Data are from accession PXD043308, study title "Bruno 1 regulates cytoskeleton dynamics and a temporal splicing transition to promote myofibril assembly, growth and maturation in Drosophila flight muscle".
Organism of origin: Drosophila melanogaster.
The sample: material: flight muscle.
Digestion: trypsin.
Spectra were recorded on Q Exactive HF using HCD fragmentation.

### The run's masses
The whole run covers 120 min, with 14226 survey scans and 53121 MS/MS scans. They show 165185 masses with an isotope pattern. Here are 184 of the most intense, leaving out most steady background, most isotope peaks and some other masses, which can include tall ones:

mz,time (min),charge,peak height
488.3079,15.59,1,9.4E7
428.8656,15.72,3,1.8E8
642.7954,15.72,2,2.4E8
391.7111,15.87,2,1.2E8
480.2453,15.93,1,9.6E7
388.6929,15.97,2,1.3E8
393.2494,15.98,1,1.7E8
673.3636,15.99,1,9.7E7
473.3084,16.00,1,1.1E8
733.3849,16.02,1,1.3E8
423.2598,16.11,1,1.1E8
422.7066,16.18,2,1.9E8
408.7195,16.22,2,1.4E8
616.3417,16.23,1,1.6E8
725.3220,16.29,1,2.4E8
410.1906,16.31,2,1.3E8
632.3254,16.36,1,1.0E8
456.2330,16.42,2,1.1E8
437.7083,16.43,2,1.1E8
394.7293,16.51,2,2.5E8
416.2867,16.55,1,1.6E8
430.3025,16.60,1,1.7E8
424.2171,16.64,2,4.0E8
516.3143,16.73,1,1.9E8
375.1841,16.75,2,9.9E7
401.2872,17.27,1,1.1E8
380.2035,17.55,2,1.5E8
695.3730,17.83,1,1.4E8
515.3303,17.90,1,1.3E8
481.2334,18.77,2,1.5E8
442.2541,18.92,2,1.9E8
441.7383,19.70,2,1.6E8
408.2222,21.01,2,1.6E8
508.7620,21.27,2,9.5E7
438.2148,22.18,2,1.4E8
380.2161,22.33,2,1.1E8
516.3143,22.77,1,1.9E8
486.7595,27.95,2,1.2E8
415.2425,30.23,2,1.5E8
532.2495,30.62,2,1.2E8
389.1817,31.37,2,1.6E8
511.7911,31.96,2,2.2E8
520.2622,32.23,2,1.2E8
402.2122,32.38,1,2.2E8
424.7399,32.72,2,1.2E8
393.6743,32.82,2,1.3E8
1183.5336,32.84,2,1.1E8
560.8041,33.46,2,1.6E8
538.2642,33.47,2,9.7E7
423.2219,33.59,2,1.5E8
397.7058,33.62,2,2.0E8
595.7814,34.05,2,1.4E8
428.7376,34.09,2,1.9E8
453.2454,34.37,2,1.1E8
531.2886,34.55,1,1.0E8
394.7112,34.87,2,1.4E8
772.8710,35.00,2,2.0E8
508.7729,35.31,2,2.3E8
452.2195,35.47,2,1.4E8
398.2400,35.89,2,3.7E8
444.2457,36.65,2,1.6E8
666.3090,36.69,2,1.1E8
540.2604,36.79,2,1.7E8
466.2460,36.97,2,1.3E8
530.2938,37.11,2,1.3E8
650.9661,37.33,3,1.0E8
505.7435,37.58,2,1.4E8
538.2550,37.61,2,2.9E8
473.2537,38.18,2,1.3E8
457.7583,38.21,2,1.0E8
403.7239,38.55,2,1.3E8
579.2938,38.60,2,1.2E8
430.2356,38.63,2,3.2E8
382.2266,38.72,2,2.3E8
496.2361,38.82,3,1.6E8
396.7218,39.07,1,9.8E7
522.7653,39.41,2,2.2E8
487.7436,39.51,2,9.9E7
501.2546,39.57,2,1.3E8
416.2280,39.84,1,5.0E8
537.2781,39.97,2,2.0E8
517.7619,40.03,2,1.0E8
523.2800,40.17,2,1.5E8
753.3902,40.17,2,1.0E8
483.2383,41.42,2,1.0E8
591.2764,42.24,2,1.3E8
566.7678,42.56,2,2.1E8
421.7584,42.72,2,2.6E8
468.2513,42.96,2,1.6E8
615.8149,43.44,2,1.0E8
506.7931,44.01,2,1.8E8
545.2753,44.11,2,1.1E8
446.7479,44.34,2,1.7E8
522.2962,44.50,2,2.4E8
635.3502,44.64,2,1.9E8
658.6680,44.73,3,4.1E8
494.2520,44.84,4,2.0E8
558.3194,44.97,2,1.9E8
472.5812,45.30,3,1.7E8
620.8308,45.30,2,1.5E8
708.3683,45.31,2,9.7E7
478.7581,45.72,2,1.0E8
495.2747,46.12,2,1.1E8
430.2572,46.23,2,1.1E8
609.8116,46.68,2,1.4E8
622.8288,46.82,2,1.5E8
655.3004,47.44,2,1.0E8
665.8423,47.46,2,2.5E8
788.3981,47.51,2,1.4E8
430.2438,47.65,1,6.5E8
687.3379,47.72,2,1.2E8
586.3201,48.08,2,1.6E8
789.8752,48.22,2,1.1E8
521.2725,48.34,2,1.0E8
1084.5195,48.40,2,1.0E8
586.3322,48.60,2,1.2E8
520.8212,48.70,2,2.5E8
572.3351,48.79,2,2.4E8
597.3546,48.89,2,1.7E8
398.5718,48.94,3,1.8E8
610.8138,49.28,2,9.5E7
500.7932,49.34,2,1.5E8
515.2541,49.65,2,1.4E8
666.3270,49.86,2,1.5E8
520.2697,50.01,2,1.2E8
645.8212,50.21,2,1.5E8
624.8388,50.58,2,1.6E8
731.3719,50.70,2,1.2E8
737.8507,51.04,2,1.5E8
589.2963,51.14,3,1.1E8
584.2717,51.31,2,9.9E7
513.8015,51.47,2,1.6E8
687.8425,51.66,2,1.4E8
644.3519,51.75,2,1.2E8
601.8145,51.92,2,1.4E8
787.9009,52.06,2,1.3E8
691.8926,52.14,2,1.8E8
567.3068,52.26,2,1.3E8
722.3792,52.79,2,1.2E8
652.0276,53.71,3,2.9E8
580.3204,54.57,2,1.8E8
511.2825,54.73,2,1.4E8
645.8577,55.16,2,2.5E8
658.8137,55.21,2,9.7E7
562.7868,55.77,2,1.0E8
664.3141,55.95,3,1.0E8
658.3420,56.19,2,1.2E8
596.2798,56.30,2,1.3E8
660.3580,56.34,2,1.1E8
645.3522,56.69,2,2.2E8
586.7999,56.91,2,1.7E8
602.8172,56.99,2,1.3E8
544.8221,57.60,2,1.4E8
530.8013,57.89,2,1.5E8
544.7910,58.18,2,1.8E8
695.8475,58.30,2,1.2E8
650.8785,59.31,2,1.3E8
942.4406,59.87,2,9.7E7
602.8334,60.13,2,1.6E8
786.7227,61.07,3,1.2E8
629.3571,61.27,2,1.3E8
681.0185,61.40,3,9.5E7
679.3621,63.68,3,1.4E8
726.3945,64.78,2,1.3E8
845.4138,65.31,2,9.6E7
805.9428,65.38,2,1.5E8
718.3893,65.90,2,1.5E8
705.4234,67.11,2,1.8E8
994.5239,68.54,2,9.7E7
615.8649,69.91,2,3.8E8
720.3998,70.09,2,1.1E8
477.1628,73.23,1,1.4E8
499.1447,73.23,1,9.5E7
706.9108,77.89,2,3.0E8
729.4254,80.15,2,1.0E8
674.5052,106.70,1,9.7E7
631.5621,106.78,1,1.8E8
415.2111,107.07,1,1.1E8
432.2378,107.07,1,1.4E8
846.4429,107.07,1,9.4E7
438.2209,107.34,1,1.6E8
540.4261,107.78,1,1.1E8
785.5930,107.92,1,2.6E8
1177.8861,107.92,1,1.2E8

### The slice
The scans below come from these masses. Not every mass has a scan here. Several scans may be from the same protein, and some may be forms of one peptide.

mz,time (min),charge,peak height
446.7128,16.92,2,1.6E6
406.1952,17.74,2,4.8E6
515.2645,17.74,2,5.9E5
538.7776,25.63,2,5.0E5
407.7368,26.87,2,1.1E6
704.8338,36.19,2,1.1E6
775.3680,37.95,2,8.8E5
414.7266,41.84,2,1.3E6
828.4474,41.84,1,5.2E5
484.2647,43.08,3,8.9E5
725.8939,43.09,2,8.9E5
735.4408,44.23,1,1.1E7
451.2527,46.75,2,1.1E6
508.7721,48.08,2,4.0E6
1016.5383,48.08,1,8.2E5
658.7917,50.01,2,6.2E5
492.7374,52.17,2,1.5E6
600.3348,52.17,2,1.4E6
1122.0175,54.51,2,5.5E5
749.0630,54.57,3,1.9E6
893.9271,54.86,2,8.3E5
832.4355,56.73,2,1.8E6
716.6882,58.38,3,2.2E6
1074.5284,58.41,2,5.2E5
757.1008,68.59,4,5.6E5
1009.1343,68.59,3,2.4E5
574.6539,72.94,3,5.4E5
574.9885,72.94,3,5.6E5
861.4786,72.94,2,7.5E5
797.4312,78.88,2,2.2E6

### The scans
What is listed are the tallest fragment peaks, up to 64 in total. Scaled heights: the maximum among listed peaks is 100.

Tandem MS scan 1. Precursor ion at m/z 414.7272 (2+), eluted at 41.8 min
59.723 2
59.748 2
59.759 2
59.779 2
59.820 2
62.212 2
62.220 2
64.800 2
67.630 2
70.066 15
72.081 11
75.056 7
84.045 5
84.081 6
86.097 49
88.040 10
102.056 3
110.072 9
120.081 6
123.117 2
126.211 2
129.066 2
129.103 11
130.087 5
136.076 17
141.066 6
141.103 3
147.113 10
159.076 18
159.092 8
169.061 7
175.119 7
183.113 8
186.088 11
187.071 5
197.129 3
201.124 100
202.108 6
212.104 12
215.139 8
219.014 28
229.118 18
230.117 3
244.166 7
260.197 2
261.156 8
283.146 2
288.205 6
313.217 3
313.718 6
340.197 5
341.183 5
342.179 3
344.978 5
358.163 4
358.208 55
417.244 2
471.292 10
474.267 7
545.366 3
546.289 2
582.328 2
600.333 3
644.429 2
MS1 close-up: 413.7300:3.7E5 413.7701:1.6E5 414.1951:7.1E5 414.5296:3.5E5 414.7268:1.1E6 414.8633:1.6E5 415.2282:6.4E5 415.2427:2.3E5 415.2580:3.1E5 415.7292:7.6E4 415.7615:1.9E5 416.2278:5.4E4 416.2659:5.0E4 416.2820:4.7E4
First choice: DLEIPNK (confidence 98%)
Source protein: Bent, isoform I (bt, L0MN91)
Peaks accounted for:
y1: 147.113
y2: 261.156
y3: 358.208
y4: 471.292
y5: 600.333
b2: 229.118
b3: 358.163
y1-H2O: 129.103
y1-NH3: 130.087
y3-H2O: 340.197
y3-NH3: 341.183
y5-H2O: 582.328
a1: 88.040
a2: 201.124
int(PN): 212.104
immonium P: 70.066
immonium E-H2O: 84.045
immonium K-NH3: 84.081
immonium L/I: 86.097
immonium E: 102.056

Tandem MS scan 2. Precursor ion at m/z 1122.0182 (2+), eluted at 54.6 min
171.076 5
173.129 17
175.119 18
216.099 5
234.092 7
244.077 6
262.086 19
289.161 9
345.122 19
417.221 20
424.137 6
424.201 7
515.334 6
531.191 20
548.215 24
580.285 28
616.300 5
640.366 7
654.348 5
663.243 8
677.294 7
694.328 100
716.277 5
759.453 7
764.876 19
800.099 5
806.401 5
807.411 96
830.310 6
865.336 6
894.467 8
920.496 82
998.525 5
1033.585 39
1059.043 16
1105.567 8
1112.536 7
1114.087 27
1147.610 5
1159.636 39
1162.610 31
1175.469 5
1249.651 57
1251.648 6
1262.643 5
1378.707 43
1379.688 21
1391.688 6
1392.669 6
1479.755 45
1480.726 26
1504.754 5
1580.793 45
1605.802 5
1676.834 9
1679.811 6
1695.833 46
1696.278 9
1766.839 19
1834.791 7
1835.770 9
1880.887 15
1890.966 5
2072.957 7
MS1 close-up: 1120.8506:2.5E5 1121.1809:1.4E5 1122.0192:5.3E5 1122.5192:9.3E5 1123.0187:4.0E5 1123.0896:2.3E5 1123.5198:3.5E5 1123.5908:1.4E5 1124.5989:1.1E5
First choice: C(+57.02)TTNADTTESEIIINYQNR (confidence 99%)
Source protein: Bent, isoform I (bt, L0MN91)
Peaks accounted for:
y1: 175.119
y2: 289.161
y3: 417.221
y4: 580.285
y5: 694.328
y6: 807.411
y7: 920.496
y8: 1033.585
y9: 1162.610
y10: 1249.651
y11: 1378.707
y12: 1479.755
y13: 1580.793
y14: 1695.833
y15: 1766.839
y16: 1880.887
b2: 262.086
b5: 548.215
b6: 663.243
b8: 865.336
y5-NH3: 677.294
b2-H2O: 244.077
b3-H2O: 345.122
b5-NH3: 531.191
a2: 234.092
int(TN): 216.099

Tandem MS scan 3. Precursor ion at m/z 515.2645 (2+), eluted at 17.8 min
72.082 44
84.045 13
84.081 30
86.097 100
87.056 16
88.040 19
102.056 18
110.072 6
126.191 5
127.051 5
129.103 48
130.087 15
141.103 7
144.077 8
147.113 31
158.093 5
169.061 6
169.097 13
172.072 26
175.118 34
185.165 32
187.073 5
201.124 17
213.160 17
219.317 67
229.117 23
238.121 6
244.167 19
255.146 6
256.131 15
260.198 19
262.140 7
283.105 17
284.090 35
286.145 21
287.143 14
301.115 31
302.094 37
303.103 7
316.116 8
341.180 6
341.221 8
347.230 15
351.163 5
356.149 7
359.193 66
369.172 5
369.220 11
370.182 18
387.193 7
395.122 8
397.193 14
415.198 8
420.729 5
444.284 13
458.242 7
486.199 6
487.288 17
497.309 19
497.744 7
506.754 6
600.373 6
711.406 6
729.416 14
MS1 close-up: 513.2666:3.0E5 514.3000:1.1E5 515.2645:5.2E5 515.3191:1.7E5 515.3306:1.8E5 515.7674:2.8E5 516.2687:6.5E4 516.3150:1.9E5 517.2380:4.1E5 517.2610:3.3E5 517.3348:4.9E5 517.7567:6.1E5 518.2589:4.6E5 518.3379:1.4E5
First choice: NGEEIKPDK (confidence 99%)
Source protein: Bent, isoform I (bt, L0MN91)
Peaks accounted for:
y1: 147.113
y2: 262.140
y3: 359.193
y4: 487.288
y5: 600.373
y6: 729.416
y8++: 458.242
b2: 172.072
b3: 301.115
y1-H2O: 129.103
y1-NH3: 130.087
y3-H2O: 341.180
y6-H2O: 711.406
y7-H2O++: 420.729
b3-H2O: 283.105
b3-NH3: 284.090
a1: 87.056
a2: 144.077
p-NH3++: 506.754
int(GEE): 316.116
immonium E-H2O: 84.045
immonium K-NH3: 84.081
immonium L/I: 86.097
immonium D: 88.040
immonium E: 102.056

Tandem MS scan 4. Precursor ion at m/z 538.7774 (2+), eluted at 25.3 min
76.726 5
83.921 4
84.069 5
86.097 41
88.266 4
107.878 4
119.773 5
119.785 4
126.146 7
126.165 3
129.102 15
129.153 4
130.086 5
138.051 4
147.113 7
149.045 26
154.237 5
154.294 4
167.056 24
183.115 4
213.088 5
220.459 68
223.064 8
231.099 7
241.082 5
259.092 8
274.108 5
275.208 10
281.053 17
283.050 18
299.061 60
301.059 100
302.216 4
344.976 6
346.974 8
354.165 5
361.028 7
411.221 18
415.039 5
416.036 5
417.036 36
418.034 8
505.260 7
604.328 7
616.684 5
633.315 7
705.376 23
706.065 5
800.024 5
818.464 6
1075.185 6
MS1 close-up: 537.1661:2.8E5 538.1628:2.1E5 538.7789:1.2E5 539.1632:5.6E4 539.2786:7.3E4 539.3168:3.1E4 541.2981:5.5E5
First choice: EEITVDDKK (confidence 99%)
Source protein: Bent, isoform I (bt, L0MN91)
Peaks accounted for:
y1: 147.113
y2: 275.208
y4: 505.260
y5: 604.328
y6: 705.376
y7: 818.464
b2: 259.092
y1-H2O: 129.102
y1-NH3: 130.086
b2-H2O: 241.082
b3-H2O: 354.165
a2: 231.099
immonium L/I: 86.097

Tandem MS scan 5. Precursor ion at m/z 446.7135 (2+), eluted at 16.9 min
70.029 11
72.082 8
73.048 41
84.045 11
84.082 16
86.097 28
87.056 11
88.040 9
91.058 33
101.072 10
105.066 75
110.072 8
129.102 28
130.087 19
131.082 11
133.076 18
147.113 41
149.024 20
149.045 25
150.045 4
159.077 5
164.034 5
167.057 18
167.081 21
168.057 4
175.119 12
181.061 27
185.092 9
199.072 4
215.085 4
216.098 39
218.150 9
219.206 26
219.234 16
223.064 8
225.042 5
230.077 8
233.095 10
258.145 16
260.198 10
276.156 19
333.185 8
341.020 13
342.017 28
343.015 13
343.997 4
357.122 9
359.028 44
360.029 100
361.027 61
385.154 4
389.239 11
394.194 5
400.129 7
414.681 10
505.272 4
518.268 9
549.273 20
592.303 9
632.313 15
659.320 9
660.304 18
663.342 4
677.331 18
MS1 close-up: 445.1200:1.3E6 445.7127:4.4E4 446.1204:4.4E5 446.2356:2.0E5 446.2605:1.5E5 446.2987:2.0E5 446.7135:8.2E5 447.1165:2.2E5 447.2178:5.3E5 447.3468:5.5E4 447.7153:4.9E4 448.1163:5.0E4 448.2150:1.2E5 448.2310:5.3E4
First choice: SQQC(+57.02)IEK (confidence 99%)
Source protein: Bent, isoform I (bt, L0MN91)
Peaks accounted for:
y1: 147.113
y2: 276.156
y3: 389.239
y4: 549.273
y5: 677.331
b2: 216.098
y1-H2O: 129.102
y1-NH3: 130.087
y2-H2O: 258.145
y5-H2O: 659.320
y5-NH3: 660.304
y6-H2O++: 394.194
b2-NH3: 199.072
immonium E-H2O: 84.045
immonium K-NH3: 84.082
immonium L/I: 86.097
immonium Q: 101.072

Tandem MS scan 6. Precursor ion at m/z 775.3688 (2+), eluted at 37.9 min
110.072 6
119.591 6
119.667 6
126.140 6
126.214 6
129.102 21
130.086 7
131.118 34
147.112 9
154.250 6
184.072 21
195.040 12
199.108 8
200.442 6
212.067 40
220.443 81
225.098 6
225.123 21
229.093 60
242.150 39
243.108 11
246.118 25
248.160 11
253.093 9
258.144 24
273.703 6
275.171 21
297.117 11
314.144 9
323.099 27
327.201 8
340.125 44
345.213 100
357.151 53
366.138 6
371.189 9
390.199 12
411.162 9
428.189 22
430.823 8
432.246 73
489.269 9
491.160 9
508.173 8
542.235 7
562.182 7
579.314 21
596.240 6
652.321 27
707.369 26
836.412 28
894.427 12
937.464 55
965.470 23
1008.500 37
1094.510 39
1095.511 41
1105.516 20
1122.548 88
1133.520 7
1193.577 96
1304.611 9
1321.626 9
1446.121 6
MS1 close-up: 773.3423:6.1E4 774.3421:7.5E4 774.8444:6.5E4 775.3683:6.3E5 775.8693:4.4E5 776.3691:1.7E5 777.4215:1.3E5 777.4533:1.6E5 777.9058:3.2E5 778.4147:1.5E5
First choice: NNQANATEQFSPTK (confidence 99%)
Source protein: Bent, isoform I (bt, L0MN91)
Peaks accounted for:
y1: 147.112
y2: 248.160
y3: 345.213
y4: 432.246
y5: 579.314
y6: 707.369
y7: 836.412
y8: 937.464
y9: 1008.500
y10: 1122.548
y11: 1193.577
y12: 1321.626
b2: 229.093
b3: 357.151
b4: 428.189
b5: 542.235
y1-H2O: 129.102
y1-NH3: 130.086
y3-H2O: 327.201
y10-NH3: 1105.516
y12-NH3: 1304.611
y12-H2O++: 652.321
b2-NH3: 212.067
b3-NH3: 340.125
b4-NH3: 411.162
b6-NH3: 596.240
int(PT): 199.108
int(NQ): 243.108
int(NQA): 314.144

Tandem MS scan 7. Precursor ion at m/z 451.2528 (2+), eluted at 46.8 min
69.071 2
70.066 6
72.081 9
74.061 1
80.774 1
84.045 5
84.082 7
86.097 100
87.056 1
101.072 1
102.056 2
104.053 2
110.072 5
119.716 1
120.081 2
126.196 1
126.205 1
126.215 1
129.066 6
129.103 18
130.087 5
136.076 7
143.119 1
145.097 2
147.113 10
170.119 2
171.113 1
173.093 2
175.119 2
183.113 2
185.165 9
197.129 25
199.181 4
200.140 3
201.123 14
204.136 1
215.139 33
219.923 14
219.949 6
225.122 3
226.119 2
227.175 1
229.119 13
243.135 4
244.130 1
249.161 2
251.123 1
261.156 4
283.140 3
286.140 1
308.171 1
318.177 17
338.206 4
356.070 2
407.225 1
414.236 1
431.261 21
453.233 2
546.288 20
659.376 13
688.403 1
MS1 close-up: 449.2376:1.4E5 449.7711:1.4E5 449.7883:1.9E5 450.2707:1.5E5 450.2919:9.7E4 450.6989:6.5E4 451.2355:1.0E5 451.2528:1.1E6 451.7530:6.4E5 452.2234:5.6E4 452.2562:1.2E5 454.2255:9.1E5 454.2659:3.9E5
First choice: EILDLGNK (confidence 99%)
Source protein: Bent, isoform I (bt, L0MN91)
Peaks accounted for:
y1: 147.113
y2: 261.156
y3: 318.177
y4: 431.261
y5: 546.288
y6: 659.376
b2: 243.135
y1-H2O: 129.103
y1-NH3: 130.087
y2-NH3: 244.130
y4-NH3: 414.236
b2-H2O: 225.122
b3-H2O: 338.206
b4-H2O: 453.233
a1: 102.056
a2: 215.139
int(LG-CO): 143.119
int(LG): 171.113
int(IL-CO): 199.181
int(LD-CO): 201.123
int(IL): 227.175
int(LD): 229.119
int(DLG): 286.140
immonium E-H2O: 84.045
immonium K-NH3: 84.082
immonium L/I: 86.097
immonium N: 87.056

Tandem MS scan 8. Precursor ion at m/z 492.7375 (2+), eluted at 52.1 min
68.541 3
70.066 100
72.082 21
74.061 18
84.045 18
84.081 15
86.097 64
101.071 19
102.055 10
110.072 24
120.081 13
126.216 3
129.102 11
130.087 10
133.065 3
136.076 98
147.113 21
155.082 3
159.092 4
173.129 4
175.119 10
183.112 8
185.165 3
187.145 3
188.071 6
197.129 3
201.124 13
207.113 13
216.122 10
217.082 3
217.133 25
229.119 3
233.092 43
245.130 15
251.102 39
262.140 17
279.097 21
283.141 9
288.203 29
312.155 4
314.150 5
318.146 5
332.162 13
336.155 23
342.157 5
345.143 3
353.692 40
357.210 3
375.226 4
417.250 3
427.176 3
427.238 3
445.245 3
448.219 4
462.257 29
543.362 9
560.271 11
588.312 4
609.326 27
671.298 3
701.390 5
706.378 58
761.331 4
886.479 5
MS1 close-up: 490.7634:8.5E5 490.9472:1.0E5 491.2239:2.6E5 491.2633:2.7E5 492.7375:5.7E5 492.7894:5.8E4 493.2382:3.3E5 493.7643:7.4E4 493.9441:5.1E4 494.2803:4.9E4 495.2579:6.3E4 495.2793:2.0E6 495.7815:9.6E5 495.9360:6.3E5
First choice: YDPFSIDK (confidence 99%)
Source protein: Bent, isoform I (bt, L0MN91)
Peaks accounted for:
y1: 147.113
y2: 262.140
y3: 375.226
y4: 462.257
y5: 609.326
y6: 706.378
y6++: 353.692
b2: 279.097
y1-H2O: 129.102
y1-NH3: 130.087
y3-H2O: 357.210
a2: 251.102
int(SI-CO): 173.129
int(SI-H2O): 183.112
int(SI): 201.124
int(PF-CO): 217.133
int(ID): 229.119
int(PF): 245.130
int(PFS-H2O): 314.150
int(PFS): 332.162
int(PFSI): 445.245
int(PFSID): 560.271
immonium P: 70.066
immonium K-NH3: 84.081
immonium L/I: 86.097
immonium F: 120.081
immonium Y: 136.076

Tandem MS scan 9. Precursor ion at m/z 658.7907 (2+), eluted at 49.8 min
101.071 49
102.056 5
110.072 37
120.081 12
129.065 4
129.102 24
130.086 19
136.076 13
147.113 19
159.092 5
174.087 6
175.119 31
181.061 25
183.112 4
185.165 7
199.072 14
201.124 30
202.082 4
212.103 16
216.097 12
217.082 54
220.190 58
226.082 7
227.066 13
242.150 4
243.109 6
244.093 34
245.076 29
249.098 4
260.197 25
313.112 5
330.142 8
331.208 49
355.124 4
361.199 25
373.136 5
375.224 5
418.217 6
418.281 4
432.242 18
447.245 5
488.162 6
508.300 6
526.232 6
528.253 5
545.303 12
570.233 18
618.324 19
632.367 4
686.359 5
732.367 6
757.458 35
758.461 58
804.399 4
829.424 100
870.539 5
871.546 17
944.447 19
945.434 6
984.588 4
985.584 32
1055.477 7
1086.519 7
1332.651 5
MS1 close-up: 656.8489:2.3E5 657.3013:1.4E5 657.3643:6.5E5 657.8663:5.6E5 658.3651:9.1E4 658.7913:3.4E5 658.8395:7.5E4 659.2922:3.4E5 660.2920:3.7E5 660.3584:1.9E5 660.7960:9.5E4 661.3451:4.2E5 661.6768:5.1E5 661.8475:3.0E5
First choice: DEQDPNWGDLK (confidence 99%)
Source protein: Bent, isoform I (bt, L0MN91)
Peaks accounted for:
y1: 147.113
y2: 260.197
y3: 375.224
y4: 432.242
y5: 618.324
y6: 732.367
y7: 829.424
y8: 944.447
b2: 245.076
b3: 373.136
b4: 488.162
y1-H2O: 129.102
y1-NH3: 130.086
y9-NH3: 1055.477
b2-H2O: 227.066
b3-H2O: 355.124
a2: 217.082
int(PNWGD): 570.233
immonium Q: 101.071
immonium E: 102.056
immonium W: 159.092
Probably co-isolated: NSQNIVLVDGVR/2 at m/z 657.36, with y1 175.119, b2 202.082, b3 330.142, y3 331.208, y5 545.303, y7 757.458, y8 870.539, y9 984.588

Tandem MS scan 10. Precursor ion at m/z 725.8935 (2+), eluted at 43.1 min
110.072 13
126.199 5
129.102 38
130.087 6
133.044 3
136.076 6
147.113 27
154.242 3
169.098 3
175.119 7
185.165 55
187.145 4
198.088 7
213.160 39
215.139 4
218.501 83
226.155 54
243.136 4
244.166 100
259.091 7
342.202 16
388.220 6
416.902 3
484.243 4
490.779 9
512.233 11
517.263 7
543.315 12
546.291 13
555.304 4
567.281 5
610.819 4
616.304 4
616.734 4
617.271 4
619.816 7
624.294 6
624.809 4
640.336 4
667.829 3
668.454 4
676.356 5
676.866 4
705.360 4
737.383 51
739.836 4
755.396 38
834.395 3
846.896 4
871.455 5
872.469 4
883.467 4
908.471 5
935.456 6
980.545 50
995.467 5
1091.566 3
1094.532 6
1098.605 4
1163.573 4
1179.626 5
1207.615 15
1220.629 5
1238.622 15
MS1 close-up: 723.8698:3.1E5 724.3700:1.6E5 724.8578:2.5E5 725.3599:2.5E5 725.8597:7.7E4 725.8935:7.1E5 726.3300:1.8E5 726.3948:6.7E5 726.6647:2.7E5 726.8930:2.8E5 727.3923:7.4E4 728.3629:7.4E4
First choice: VIEEPKPDEGLPK (confidence 99%)
Source protein: Bent, isoform I (bt, L0MN91)
Peaks accounted for:
y1: 147.113
y2: 244.166
y5: 543.315
y7: 755.396
y9: 980.545
y9++: 490.779
y10++: 555.304
y11: 1238.622
y11++: 619.816
y12++: 676.356
b2: 213.160
b3: 342.202
b8: 908.471
b10: 1094.532
b11: 1207.615
y1-H2O: 129.102
y1-NH3: 130.087
y2-H2O: 226.155
y6-H2O: 640.336
y7-H2O: 737.383
y10-H2O: 1091.566
y10-H2O++: 546.291
y11-H2O: 1220.629
y11-H2O++: 610.819
b7-H2O++: 388.220
a2: 185.165
a11: 1179.626
int(IE-CO): 215.139
int(IE): 243.136
int(EE): 259.091
int(EEPK): 484.243
int(PDEGL): 512.233
int(PKPDE): 567.281

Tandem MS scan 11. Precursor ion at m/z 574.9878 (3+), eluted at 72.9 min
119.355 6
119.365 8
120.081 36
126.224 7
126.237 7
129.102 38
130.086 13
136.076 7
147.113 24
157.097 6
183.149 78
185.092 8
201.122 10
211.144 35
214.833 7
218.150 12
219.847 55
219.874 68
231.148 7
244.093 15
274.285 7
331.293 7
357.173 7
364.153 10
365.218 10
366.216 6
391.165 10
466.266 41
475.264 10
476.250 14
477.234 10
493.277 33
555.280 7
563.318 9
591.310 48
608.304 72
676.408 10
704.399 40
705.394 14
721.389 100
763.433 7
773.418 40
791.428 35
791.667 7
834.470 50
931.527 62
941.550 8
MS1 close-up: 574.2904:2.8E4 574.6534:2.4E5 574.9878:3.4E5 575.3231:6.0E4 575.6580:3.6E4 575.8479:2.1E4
First choice: KVESFLSPLIDQFAK as its M+1 isotope (confidence 99%)
Source protein: Bent, isoform I (bt, L0MN91)
Peaks accounted for:
y1: 147.113
y2: 218.150
y3: 365.218
y4: 493.277
y5: 608.304
y6: 721.389
y7: 834.470
y8: 931.527
y8++: 466.266
b5: 591.310
b6: 704.399
b7: 791.428
y1-H2O: 129.102
y1-NH3: 130.086
y2-NH3: 201.122
y4-H2O: 475.264
y4-NH3: 476.250
b2-NH3: 211.144
b7-H2O: 773.418
a5: 563.318
a6: 676.408
a7: 763.433
int(SP-CO): 157.097
int(SP): 185.092
int(DQ): 244.093
int(ESF): 364.153
int(DQF): 391.165
int(ESFL): 477.234
immonium F: 120.081

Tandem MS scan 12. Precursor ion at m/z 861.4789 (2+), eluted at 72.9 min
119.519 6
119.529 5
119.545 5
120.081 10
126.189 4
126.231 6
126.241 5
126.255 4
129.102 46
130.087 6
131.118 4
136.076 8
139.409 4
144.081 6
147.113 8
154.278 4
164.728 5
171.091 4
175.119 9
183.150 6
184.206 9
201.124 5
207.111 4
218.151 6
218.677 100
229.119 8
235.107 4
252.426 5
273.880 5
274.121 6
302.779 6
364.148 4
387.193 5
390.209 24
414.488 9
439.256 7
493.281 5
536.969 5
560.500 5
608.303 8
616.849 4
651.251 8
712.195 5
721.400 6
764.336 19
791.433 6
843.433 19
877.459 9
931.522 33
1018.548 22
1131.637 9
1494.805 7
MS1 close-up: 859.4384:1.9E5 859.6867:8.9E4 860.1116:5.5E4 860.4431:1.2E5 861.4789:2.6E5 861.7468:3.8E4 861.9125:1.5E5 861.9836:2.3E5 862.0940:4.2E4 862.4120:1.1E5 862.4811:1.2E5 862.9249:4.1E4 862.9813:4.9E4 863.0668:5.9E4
First choice: KVESFLSPLIDQFAK (confidence 99%)
Source protein: Bent, isoform I (bt, L0MN91)
Peaks accounted for:
y1: 147.113
y2: 218.151
y4: 493.281
y5: 608.303
y6: 721.400
y8: 931.522
y9: 1018.548
y10: 1131.637
y13: 1494.805
b7: 791.433
y1-H2O: 129.102
y1-NH3: 130.087
y2-NH3: 201.124
int(PLID): 439.256
immonium F: 120.081

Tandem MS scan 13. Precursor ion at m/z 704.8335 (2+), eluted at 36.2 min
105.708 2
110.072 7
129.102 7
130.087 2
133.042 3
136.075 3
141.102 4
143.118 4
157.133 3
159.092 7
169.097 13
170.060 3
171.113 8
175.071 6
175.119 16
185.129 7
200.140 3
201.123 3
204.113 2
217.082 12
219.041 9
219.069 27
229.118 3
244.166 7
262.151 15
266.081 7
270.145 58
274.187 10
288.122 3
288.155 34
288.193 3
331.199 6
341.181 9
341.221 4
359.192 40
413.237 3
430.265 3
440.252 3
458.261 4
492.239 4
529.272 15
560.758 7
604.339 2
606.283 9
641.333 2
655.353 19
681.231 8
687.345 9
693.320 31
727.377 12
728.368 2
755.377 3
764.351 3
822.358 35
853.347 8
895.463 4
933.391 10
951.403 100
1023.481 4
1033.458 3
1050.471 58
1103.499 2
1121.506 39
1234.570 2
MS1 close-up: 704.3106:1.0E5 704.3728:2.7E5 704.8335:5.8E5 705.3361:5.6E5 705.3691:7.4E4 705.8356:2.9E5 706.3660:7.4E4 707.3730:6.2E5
First choice: SSLAVEESNTESR (confidence 99%)
Source protein: Bent, isoform I (bt, L0MN91)
Peaks accounted for:
y1: 175.119
y2: 262.151
y4: 492.239
y5: 606.283
y6: 693.320
y7: 822.358
y8: 951.403
y9: 1050.471
y10: 1121.506
b2: 175.071
b3: 288.155
b4: 359.192
b5: 458.261
y8-H2O: 933.391
y10-H2O: 1103.499
b3-H2O: 270.145
b4-H2O: 341.181
b5-H2O: 440.252
a4: 331.199
a5: 430.265
int(AV-CO): 143.118
int(LA-CO): 157.133
int(AV): 171.113
int(LA): 185.129
int(SL): 201.123
int(ES): 217.082
int(VE): 229.118
int(LAVE): 413.237
Probably co-isolated: RSGLDPTPASC(+57.02)C(+57.02)S/2 at m/z 704.30, with y2 266.081, b5 529.272, y6 681.231, b7 727.377, b9 895.463

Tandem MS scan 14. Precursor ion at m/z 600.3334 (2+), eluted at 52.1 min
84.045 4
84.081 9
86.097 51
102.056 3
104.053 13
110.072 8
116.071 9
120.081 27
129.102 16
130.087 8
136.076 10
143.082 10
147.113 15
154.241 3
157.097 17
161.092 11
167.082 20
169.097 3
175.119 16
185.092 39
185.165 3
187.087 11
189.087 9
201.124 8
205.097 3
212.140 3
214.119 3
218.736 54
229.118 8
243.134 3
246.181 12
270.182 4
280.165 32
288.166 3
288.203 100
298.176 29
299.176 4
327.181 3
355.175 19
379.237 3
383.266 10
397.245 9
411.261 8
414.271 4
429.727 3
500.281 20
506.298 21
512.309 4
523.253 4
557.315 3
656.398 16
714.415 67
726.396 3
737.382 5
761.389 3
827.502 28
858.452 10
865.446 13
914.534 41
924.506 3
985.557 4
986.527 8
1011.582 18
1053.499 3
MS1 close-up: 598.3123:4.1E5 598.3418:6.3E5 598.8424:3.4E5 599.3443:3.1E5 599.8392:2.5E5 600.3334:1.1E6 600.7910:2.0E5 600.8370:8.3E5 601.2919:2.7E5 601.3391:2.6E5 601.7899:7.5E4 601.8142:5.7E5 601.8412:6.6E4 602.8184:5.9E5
First choice: STPSIITPDIR (confidence 99%)
Source protein: Bent, isoform I (bt, L0MN91)
Peaks accounted for:
y1: 175.119
y2: 288.203
y4: 500.281
y6: 714.415
y7: 827.502
y8: 914.534
y9: 1011.582
y9++: 506.298
b2: 189.087
a2: 161.092
int(PS-CO): 157.097
int(PS-H2O): 167.082
int(PS): 185.092
int(SI): 201.124
int(DI): 229.118
int(PSI-H2O): 280.165
int(PSI): 298.176
int(PSII): 411.261
int(PSIIT): 512.309
immonium L/I: 86.097

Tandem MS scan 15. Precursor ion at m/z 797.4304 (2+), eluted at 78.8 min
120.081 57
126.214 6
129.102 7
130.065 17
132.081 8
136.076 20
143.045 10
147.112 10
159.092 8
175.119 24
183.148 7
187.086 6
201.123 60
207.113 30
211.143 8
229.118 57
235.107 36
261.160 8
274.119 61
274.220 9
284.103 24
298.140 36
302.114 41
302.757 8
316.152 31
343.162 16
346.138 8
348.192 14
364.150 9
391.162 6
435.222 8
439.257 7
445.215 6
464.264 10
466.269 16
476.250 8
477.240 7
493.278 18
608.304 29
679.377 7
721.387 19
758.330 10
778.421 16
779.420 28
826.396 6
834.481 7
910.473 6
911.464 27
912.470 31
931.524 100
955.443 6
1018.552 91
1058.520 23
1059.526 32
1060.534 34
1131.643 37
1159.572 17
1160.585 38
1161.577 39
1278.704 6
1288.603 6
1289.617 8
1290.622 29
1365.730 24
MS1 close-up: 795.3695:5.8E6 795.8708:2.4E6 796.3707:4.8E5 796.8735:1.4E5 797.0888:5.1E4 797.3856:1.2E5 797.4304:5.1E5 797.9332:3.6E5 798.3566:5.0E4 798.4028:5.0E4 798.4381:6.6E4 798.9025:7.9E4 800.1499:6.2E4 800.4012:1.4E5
Relative to scan 12, the neutral mass is about 128.10 Da lighter. Shared peaks include that scan's y1, y4, y5, y6, y8, y9 and y10.
First choice: VESFLSPLIDQFAK (confidence 99%)
Source protein: Bent, isoform I (bt, L0MN91)
Peaks accounted for:
y1: 147.112
y4: 493.278
y5: 608.304
y6: 721.387
y7: 834.481
y8: 931.524
y8++: 466.269
y9: 1018.552
y10: 1131.643
y11: 1278.704
y12: 1365.730
b2: 229.118
b3: 316.152
y1-H2O: 129.102
y3-NH3: 348.192
y4-NH3: 476.250
b3-H2O: 298.140
b4-H2O: 445.215
a2: 201.123
int(PL-CO): 183.148
int(SF-CO): 207.113
int(PL): 211.143
int(SF): 235.107
int(FL): 261.160
int(ESF-H2O): 346.138
int(ESF): 364.150
int(DQF): 391.162
int(SFLS): 435.222
int(PLID): 439.257
immonium F: 120.081

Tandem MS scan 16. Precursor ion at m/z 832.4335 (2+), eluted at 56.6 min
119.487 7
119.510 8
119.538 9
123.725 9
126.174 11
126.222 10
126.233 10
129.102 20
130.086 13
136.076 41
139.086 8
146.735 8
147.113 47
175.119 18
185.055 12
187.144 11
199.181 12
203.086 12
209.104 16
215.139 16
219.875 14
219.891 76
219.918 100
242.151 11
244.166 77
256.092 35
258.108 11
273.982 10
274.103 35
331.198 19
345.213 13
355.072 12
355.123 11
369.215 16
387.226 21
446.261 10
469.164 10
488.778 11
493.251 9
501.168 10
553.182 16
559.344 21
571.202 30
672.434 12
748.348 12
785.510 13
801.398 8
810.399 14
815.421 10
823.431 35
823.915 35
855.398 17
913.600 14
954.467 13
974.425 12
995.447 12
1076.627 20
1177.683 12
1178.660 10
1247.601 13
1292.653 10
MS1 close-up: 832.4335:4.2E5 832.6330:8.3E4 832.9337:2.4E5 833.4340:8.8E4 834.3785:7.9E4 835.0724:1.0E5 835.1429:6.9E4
First choice: QENDTYQLIITTPK (confidence 99%)
Source protein: Bent, isoform I (bt, L0MN91)
Peaks accounted for:
y1: 147.113
y2: 244.166
y3: 345.213
y4: 446.261
y5: 559.344
y6: 672.434
y7: 785.510
y9: 1076.627
y10: 1177.683
b2: 258.108
y1-H2O: 129.102
y1-NH3: 130.086
b3-NH3: 355.123
b4-H2O: 469.164
b5-NH3: 571.202
b8-H2O: 974.425
p-H2O++: 823.431
p-NH3++: 823.915
immonium Y: 136.076

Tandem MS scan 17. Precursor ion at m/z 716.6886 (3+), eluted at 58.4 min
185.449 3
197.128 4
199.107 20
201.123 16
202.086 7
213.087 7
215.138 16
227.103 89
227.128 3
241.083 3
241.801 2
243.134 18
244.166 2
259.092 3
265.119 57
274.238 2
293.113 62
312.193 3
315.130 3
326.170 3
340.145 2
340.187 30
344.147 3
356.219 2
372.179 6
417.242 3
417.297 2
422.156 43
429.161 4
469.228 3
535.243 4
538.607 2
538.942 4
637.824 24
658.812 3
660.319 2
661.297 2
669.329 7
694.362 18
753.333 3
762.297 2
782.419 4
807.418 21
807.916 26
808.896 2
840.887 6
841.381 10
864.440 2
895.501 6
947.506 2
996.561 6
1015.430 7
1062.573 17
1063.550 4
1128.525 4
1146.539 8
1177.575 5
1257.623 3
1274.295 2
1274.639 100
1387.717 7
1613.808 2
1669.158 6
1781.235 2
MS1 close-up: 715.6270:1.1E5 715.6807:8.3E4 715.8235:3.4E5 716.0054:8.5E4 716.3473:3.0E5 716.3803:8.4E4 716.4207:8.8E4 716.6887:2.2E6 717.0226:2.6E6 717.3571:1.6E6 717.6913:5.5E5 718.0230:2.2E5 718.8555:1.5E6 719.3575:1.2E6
First choice: YEELPEIPDYERPQLEK (confidence 90%)
Source protein: Bent, isoform I (bt, L0MN91)
Peaks accounted for:
y8: 1062.573
y9: 1177.575
y10: 1274.639
y10++: 637.824
y11: 1387.717
y11++: 694.362
y13: 1613.808
y13++: 807.418
b2: 293.113
b3: 422.156
b4: 535.243
y10-NH3: 1257.623
a2: 265.119
int(PE-CO): 199.107
int(PD): 213.087
int(EL-CO): 215.138
int(PE): 227.103
int(EE-H2O): 241.083
int(EL): 243.134
int(EE): 259.092
int(IPD): 326.170
int(ELP): 340.187
int(EEL): 372.179
int(EELP): 469.228
int(PDYER): 661.297
y13++ M+1: 807.916

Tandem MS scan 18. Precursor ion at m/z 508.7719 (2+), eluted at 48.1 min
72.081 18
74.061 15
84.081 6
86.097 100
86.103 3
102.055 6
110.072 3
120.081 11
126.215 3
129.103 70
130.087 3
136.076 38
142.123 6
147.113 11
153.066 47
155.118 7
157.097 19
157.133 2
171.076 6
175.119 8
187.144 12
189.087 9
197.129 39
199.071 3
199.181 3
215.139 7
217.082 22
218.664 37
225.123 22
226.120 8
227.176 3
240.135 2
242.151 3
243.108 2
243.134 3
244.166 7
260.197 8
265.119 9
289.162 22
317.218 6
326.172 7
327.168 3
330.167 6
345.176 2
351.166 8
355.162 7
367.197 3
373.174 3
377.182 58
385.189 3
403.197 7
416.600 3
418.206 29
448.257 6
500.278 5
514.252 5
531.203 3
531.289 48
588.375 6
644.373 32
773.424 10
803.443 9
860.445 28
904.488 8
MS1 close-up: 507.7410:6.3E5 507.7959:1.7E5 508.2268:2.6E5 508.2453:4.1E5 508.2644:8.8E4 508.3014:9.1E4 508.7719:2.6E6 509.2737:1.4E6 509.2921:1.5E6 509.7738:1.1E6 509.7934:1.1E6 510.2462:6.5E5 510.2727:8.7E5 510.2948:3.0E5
First choice: GVSEILEGGR (confidence 99%)
Source protein: Bent, isoform I (bt, L0MN91)
Peaks accounted for:
y1: 175.119
y3: 289.162
y4: 418.206
y5: 531.289
y6: 644.373
y8: 860.445
b2: 157.097
b4: 373.174
b3-H2O: 226.120
b4-H2O: 355.162
a2: 129.103
a4: 345.176
int(SE-CO): 189.087
int(SE-H2O): 199.071
int(IL-CO): 199.181
int(EI-CO): 215.139
int(SE): 217.082
int(EI-H2O): 225.123
int(IL): 227.176
int(EI): 243.134
int(SEI): 330.167
immonium V: 72.081
immonium L/I: 86.097
immonium E: 102.055

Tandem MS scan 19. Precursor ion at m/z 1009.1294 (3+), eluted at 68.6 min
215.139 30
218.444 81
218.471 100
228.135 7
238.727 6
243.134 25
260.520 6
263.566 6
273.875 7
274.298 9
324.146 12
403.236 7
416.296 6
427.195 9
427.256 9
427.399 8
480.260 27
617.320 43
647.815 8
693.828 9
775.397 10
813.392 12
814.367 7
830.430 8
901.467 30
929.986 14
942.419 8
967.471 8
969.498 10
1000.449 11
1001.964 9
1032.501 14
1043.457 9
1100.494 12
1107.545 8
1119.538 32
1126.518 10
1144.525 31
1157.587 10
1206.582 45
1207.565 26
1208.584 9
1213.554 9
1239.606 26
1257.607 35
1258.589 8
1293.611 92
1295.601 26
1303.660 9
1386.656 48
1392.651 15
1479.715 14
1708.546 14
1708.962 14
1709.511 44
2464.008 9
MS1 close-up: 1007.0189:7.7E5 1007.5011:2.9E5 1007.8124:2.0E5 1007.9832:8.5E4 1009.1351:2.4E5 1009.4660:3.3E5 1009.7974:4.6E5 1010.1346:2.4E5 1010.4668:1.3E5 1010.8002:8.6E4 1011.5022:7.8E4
First choice: LEGFTQHETTLEC(+57.02)SVSSSMANVHWFK (confidence 99%)
Source protein: Bent, isoform I (bt, L0MN91)
Peaks accounted for:
y3: 480.260
y4: 617.320
y6: 830.430
y7: 901.467
y8: 1032.501
y9: 1119.538
y10: 1206.582
y11: 1293.611
y12: 1392.651
y13: 1479.715
b2: 243.134
b7: 813.392
b8: 942.419
b10: 1144.525
b11: 1257.607
b12: 1386.656
b12++: 693.828
b10-H2O: 1126.518
b11-H2O: 1239.606
a2: 215.139
int(HW): 324.146

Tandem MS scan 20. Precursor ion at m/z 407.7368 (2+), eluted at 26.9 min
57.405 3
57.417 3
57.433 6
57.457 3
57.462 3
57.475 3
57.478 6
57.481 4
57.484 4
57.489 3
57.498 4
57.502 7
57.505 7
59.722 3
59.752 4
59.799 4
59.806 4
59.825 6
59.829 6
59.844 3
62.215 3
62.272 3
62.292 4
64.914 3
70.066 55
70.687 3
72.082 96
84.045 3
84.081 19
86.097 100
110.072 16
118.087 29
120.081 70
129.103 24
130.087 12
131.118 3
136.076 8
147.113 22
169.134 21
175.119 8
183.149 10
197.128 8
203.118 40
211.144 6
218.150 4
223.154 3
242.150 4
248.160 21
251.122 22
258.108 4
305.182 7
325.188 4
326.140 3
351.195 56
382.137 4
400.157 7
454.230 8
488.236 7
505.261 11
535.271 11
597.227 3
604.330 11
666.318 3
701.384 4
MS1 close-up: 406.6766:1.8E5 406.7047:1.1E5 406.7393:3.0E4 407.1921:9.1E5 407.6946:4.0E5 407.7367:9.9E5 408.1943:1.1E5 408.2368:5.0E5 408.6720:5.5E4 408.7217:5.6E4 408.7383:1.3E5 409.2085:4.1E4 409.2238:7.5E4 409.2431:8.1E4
First choice: LPVQETK (confidence 95%)
Source protein: Bent, isoform I (bt, L0MN91)
Peaks accounted for:
y1: 147.113
y2: 248.160
y4: 505.261
y5: 604.330
y6: 701.384
y6++: 351.195
b2: 211.144
y1-H2O: 129.103
y1-NH3: 130.087
y4-NH3: 488.236
a2: 183.149
int(PV-CO): 169.134
int(PV): 197.128
int(QE): 258.108
int(PVQ): 325.188
int(PVQE): 454.230
immonium P: 70.066
immonium V: 72.082
immonium E-H2O: 84.045
immonium K-NH3: 84.081
immonium L/I: 86.097

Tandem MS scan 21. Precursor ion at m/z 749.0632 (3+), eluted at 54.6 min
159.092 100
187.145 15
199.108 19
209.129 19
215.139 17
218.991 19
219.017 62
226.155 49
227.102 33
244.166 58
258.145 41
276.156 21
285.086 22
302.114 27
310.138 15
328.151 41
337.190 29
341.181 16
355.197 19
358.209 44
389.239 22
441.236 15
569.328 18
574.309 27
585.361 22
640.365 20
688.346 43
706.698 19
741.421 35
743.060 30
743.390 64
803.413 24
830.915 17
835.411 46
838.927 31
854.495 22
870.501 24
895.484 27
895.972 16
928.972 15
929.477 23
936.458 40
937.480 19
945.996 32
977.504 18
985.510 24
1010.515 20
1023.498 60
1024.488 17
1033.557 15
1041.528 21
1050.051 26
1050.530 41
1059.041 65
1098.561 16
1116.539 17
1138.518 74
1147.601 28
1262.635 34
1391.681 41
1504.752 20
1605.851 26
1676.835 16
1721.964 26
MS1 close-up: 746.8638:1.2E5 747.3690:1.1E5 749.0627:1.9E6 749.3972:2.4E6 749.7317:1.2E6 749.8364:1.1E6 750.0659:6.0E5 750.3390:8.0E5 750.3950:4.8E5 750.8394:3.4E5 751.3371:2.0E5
First choice: KPETLATLEDNYERPVLEK (confidence 99%)
Source protein: Bent, isoform I (bt, L0MN91)
Peaks accounted for:
y2: 276.156
y3: 389.239
y5: 585.361
y7: 870.501
y8: 1033.557
y9: 1147.601
y9++: 574.309
y10: 1262.635
y11: 1391.681
y12: 1504.752
y13++: 803.413
y14: 1676.835
y14++: 838.927
y15++: 895.484
y16++: 945.996
y17++: 1010.515
y18++: 1059.041
b2: 226.155
b3: 355.197
b5: 569.328
b6: 640.365
b7: 741.421
b8: 854.495
b10: 1098.561
b12++: 688.346
b14++: 830.915
b16++: 928.972
b17++: 985.510
b18++: 1050.051
y2-H2O: 258.145
y16-NH3++: 937.480
y18-NH3++: 1050.530
b2-NH3: 209.129
b3-H2O: 337.190
b18-NH3++: 1041.528
p-H2O+++: 743.060
p-NH3+++: 743.390
int(TL-CO): 187.145
int(PE-CO): 199.108
int(TL): 215.139
int(PE): 227.102
int(PET-H2O): 310.138
int(PET): 328.151
int(PETL): 441.236
b16++ M+1: 929.477
Probably co-isolated: SSWDSTFC(+57.02)AVNPK/2 at m/z 749.84, with y2 244.166, y3 358.209, y7 835.411, y8 936.458, y9 1023.498, y10 1138.518

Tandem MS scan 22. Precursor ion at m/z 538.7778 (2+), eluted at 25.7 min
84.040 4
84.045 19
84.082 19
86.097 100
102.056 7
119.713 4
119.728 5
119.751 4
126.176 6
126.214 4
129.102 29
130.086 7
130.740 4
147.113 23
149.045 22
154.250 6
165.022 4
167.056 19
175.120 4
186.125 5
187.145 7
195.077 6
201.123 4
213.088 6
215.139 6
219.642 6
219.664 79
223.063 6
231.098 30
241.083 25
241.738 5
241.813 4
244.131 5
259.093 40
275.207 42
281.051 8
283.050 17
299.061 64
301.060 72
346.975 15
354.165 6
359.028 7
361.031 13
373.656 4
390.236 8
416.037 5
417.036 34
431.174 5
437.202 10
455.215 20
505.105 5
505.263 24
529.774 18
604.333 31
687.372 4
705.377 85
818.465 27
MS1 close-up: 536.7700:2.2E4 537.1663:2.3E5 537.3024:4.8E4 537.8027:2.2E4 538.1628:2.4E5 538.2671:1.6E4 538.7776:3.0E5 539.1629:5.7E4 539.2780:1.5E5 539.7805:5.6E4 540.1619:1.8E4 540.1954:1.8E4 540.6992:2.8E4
The same precursor as scan 4 and at about the same time. The peaks in common include scan 4's b2, y1, y2, y4, y5, y6 and y7.
First choice: EEITVDDKK (confidence 99%)
Source protein: Bent, isoform I (bt, L0MN91)
Peaks accounted for:
y1: 147.113
y2: 275.207
y3: 390.236
y4: 505.263
y5: 604.333
y6: 705.377
y7: 818.465
b2: 259.093
y1-H2O: 129.102
y1-NH3: 130.086
y4-H2O++: 244.131
y6-H2O: 687.372
b2-H2O: 241.083
b3-H2O: 354.165
b4-H2O: 455.215
a1: 102.056
a2: 231.098
p-H2O++: 529.774
int(IT-CO): 187.145
int(TV): 201.123
int(IT): 215.139
immonium E-H2O: 84.045
immonium K-NH3: 84.082
immonium L/I: 86.097

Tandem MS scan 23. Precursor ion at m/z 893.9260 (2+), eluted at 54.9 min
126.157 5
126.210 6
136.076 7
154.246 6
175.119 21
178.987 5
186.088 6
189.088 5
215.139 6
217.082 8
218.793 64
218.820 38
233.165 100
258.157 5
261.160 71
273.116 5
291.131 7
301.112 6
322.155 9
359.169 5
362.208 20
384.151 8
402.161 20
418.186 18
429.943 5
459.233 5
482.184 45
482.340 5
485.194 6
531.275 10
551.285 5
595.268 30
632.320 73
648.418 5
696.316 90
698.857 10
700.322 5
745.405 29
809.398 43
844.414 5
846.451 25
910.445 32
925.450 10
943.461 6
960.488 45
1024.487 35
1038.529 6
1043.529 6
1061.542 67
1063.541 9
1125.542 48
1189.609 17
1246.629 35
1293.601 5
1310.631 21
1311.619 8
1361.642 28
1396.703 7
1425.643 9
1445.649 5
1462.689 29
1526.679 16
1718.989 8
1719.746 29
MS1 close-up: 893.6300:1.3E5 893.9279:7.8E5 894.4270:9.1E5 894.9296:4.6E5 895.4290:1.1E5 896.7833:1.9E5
First choice: FLTDGQTNTITLC(+57.02)M(+15.99)R (confidence 99%)
Source protein: Bent, isoform I (bt, L0MN91)
Peaks accounted for:
y1: 175.119
y2: 322.155
y3: 482.184
y4: 595.268
y5: 696.316
y6: 809.398
y7: 910.445
y8: 1024.487
y9: 1125.542
y11: 1310.631
y12: 1425.643
y13: 1526.679
b2: 261.160
b3: 362.208
y2-CH4SO: 258.157
y3-CH4SO: 418.186
y5-CH4SO: 632.320
y6-CH4SO: 745.405
y7-CH4SO: 846.451
y8-CH4SO: 960.488
y9-CH4SO: 1061.542
y11-NH3: 1293.601
y12-CH4SO: 1361.642
y13-CH4SO: 1462.689
a2: 233.165
int(GQ): 186.088
int(TD-CO): 189.088
int(LT): 215.139
int(TD): 217.082
int(DGQ): 301.112
int(TDGQ): 402.161

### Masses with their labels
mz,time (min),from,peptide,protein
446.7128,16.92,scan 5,SQQC(+57.02)IEK,"Bent, isoform I (L0MN91)"
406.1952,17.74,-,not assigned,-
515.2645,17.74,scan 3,NGEEIKPDK,"Bent, isoform I (L0MN91)"
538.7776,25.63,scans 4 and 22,EEITVDDKK,"Bent, isoform I (L0MN91)"
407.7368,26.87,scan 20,LPVQETK,"Bent, isoform I (L0MN91)"
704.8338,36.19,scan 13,SSLAVEESNTESR,"Bent, isoform I (L0MN91)"
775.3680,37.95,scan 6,NNQANATEQFSPTK,"Bent, isoform I (L0MN91)"
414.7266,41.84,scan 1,DLEIPNK,"Bent, isoform I (L0MN91)"
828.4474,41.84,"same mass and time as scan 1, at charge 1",DLEIPNK,"Bent, isoform I (L0MN91)"
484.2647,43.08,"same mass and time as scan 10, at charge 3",VIEEPKPDEGLPK,"Bent, isoform I (L0MN91)"
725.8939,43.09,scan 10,VIEEPKPDEGLPK,"Bent, isoform I (L0MN91)"
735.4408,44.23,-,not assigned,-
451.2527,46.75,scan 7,EILDLGNK,"Bent, isoform I (L0MN91)"
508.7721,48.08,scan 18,GVSEILEGGR,"Bent, isoform I (L0MN91)"
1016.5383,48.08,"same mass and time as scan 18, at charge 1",GVSEILEGGR,"Bent, isoform I (L0MN91)"
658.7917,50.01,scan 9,DEQDPNWGDLK,"Bent, isoform I (L0MN91)"
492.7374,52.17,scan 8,YDPFSIDK,"Bent, isoform I (L0MN91)"
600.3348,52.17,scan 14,STPSIITPDIR,"Bent, isoform I (L0MN91)"
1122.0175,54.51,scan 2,C(+57.02)TTNADTTESEIIINYQNR,"Bent, isoform I (L0MN91)"
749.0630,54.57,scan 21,KPETLATLEDNYERPVLEK,"Bent, isoform I (L0MN91)"
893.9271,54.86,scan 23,FLTDGQTNTITLC(+57.02)M(+15.99)R,"Bent, isoform I (L0MN91)"
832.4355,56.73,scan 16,QENDTYQLIITTPK,"Bent, isoform I (L0MN91)"
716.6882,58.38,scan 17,YEELPEIPDYERPQLEK,"Bent, isoform I (L0MN91)"
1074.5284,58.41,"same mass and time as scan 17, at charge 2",YEELPEIPDYERPQLEK,"Bent, isoform I (L0MN91)"
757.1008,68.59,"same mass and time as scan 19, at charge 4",LEGFTQHETTLEC(+57.02)SVSSSMANVHWFK,"Bent, isoform I (L0MN91)"
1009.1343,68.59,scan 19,LEGFTQHETTLEC(+57.02)SVSSSMANVHWFK,"Bent, isoform I (L0MN91)"
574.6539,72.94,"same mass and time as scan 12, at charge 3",KVESFLSPLIDQFAK,"Bent, isoform I (L0MN91)"
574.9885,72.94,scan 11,KVESFLSPLIDQFAK as its M+1 isotope,"Bent, isoform I (L0MN91)"
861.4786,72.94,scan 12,KVESFLSPLIDQFAK,"Bent, isoform I (L0MN91)"
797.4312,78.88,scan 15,VESFLSPLIDQFAK,"Bent, isoform I (L0MN91)"

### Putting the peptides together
- Scans 1, 2, 3, 4, 5, 6, 7, 8, 9, 10, 11, 12, 13, 14, 15, 16, 17, 18, 19, 20, 21, 22 and 23: 21 peptides of Bent, isoform I (bt, L0MN91). These scans cover residues 1020-1028, 1034-1046, 1091-1103, 1133-1149, 1163-1169, 1237-1244, 1246-1259, 1270-1296, 1302-1312, 1318-1324, 1466-1475, 1478-1492, 1544-1554, 1569-1583, 1622-1635, 1674-1699, 1766-1772, 1793-1801 and 1829-1847 of its 8866 residues.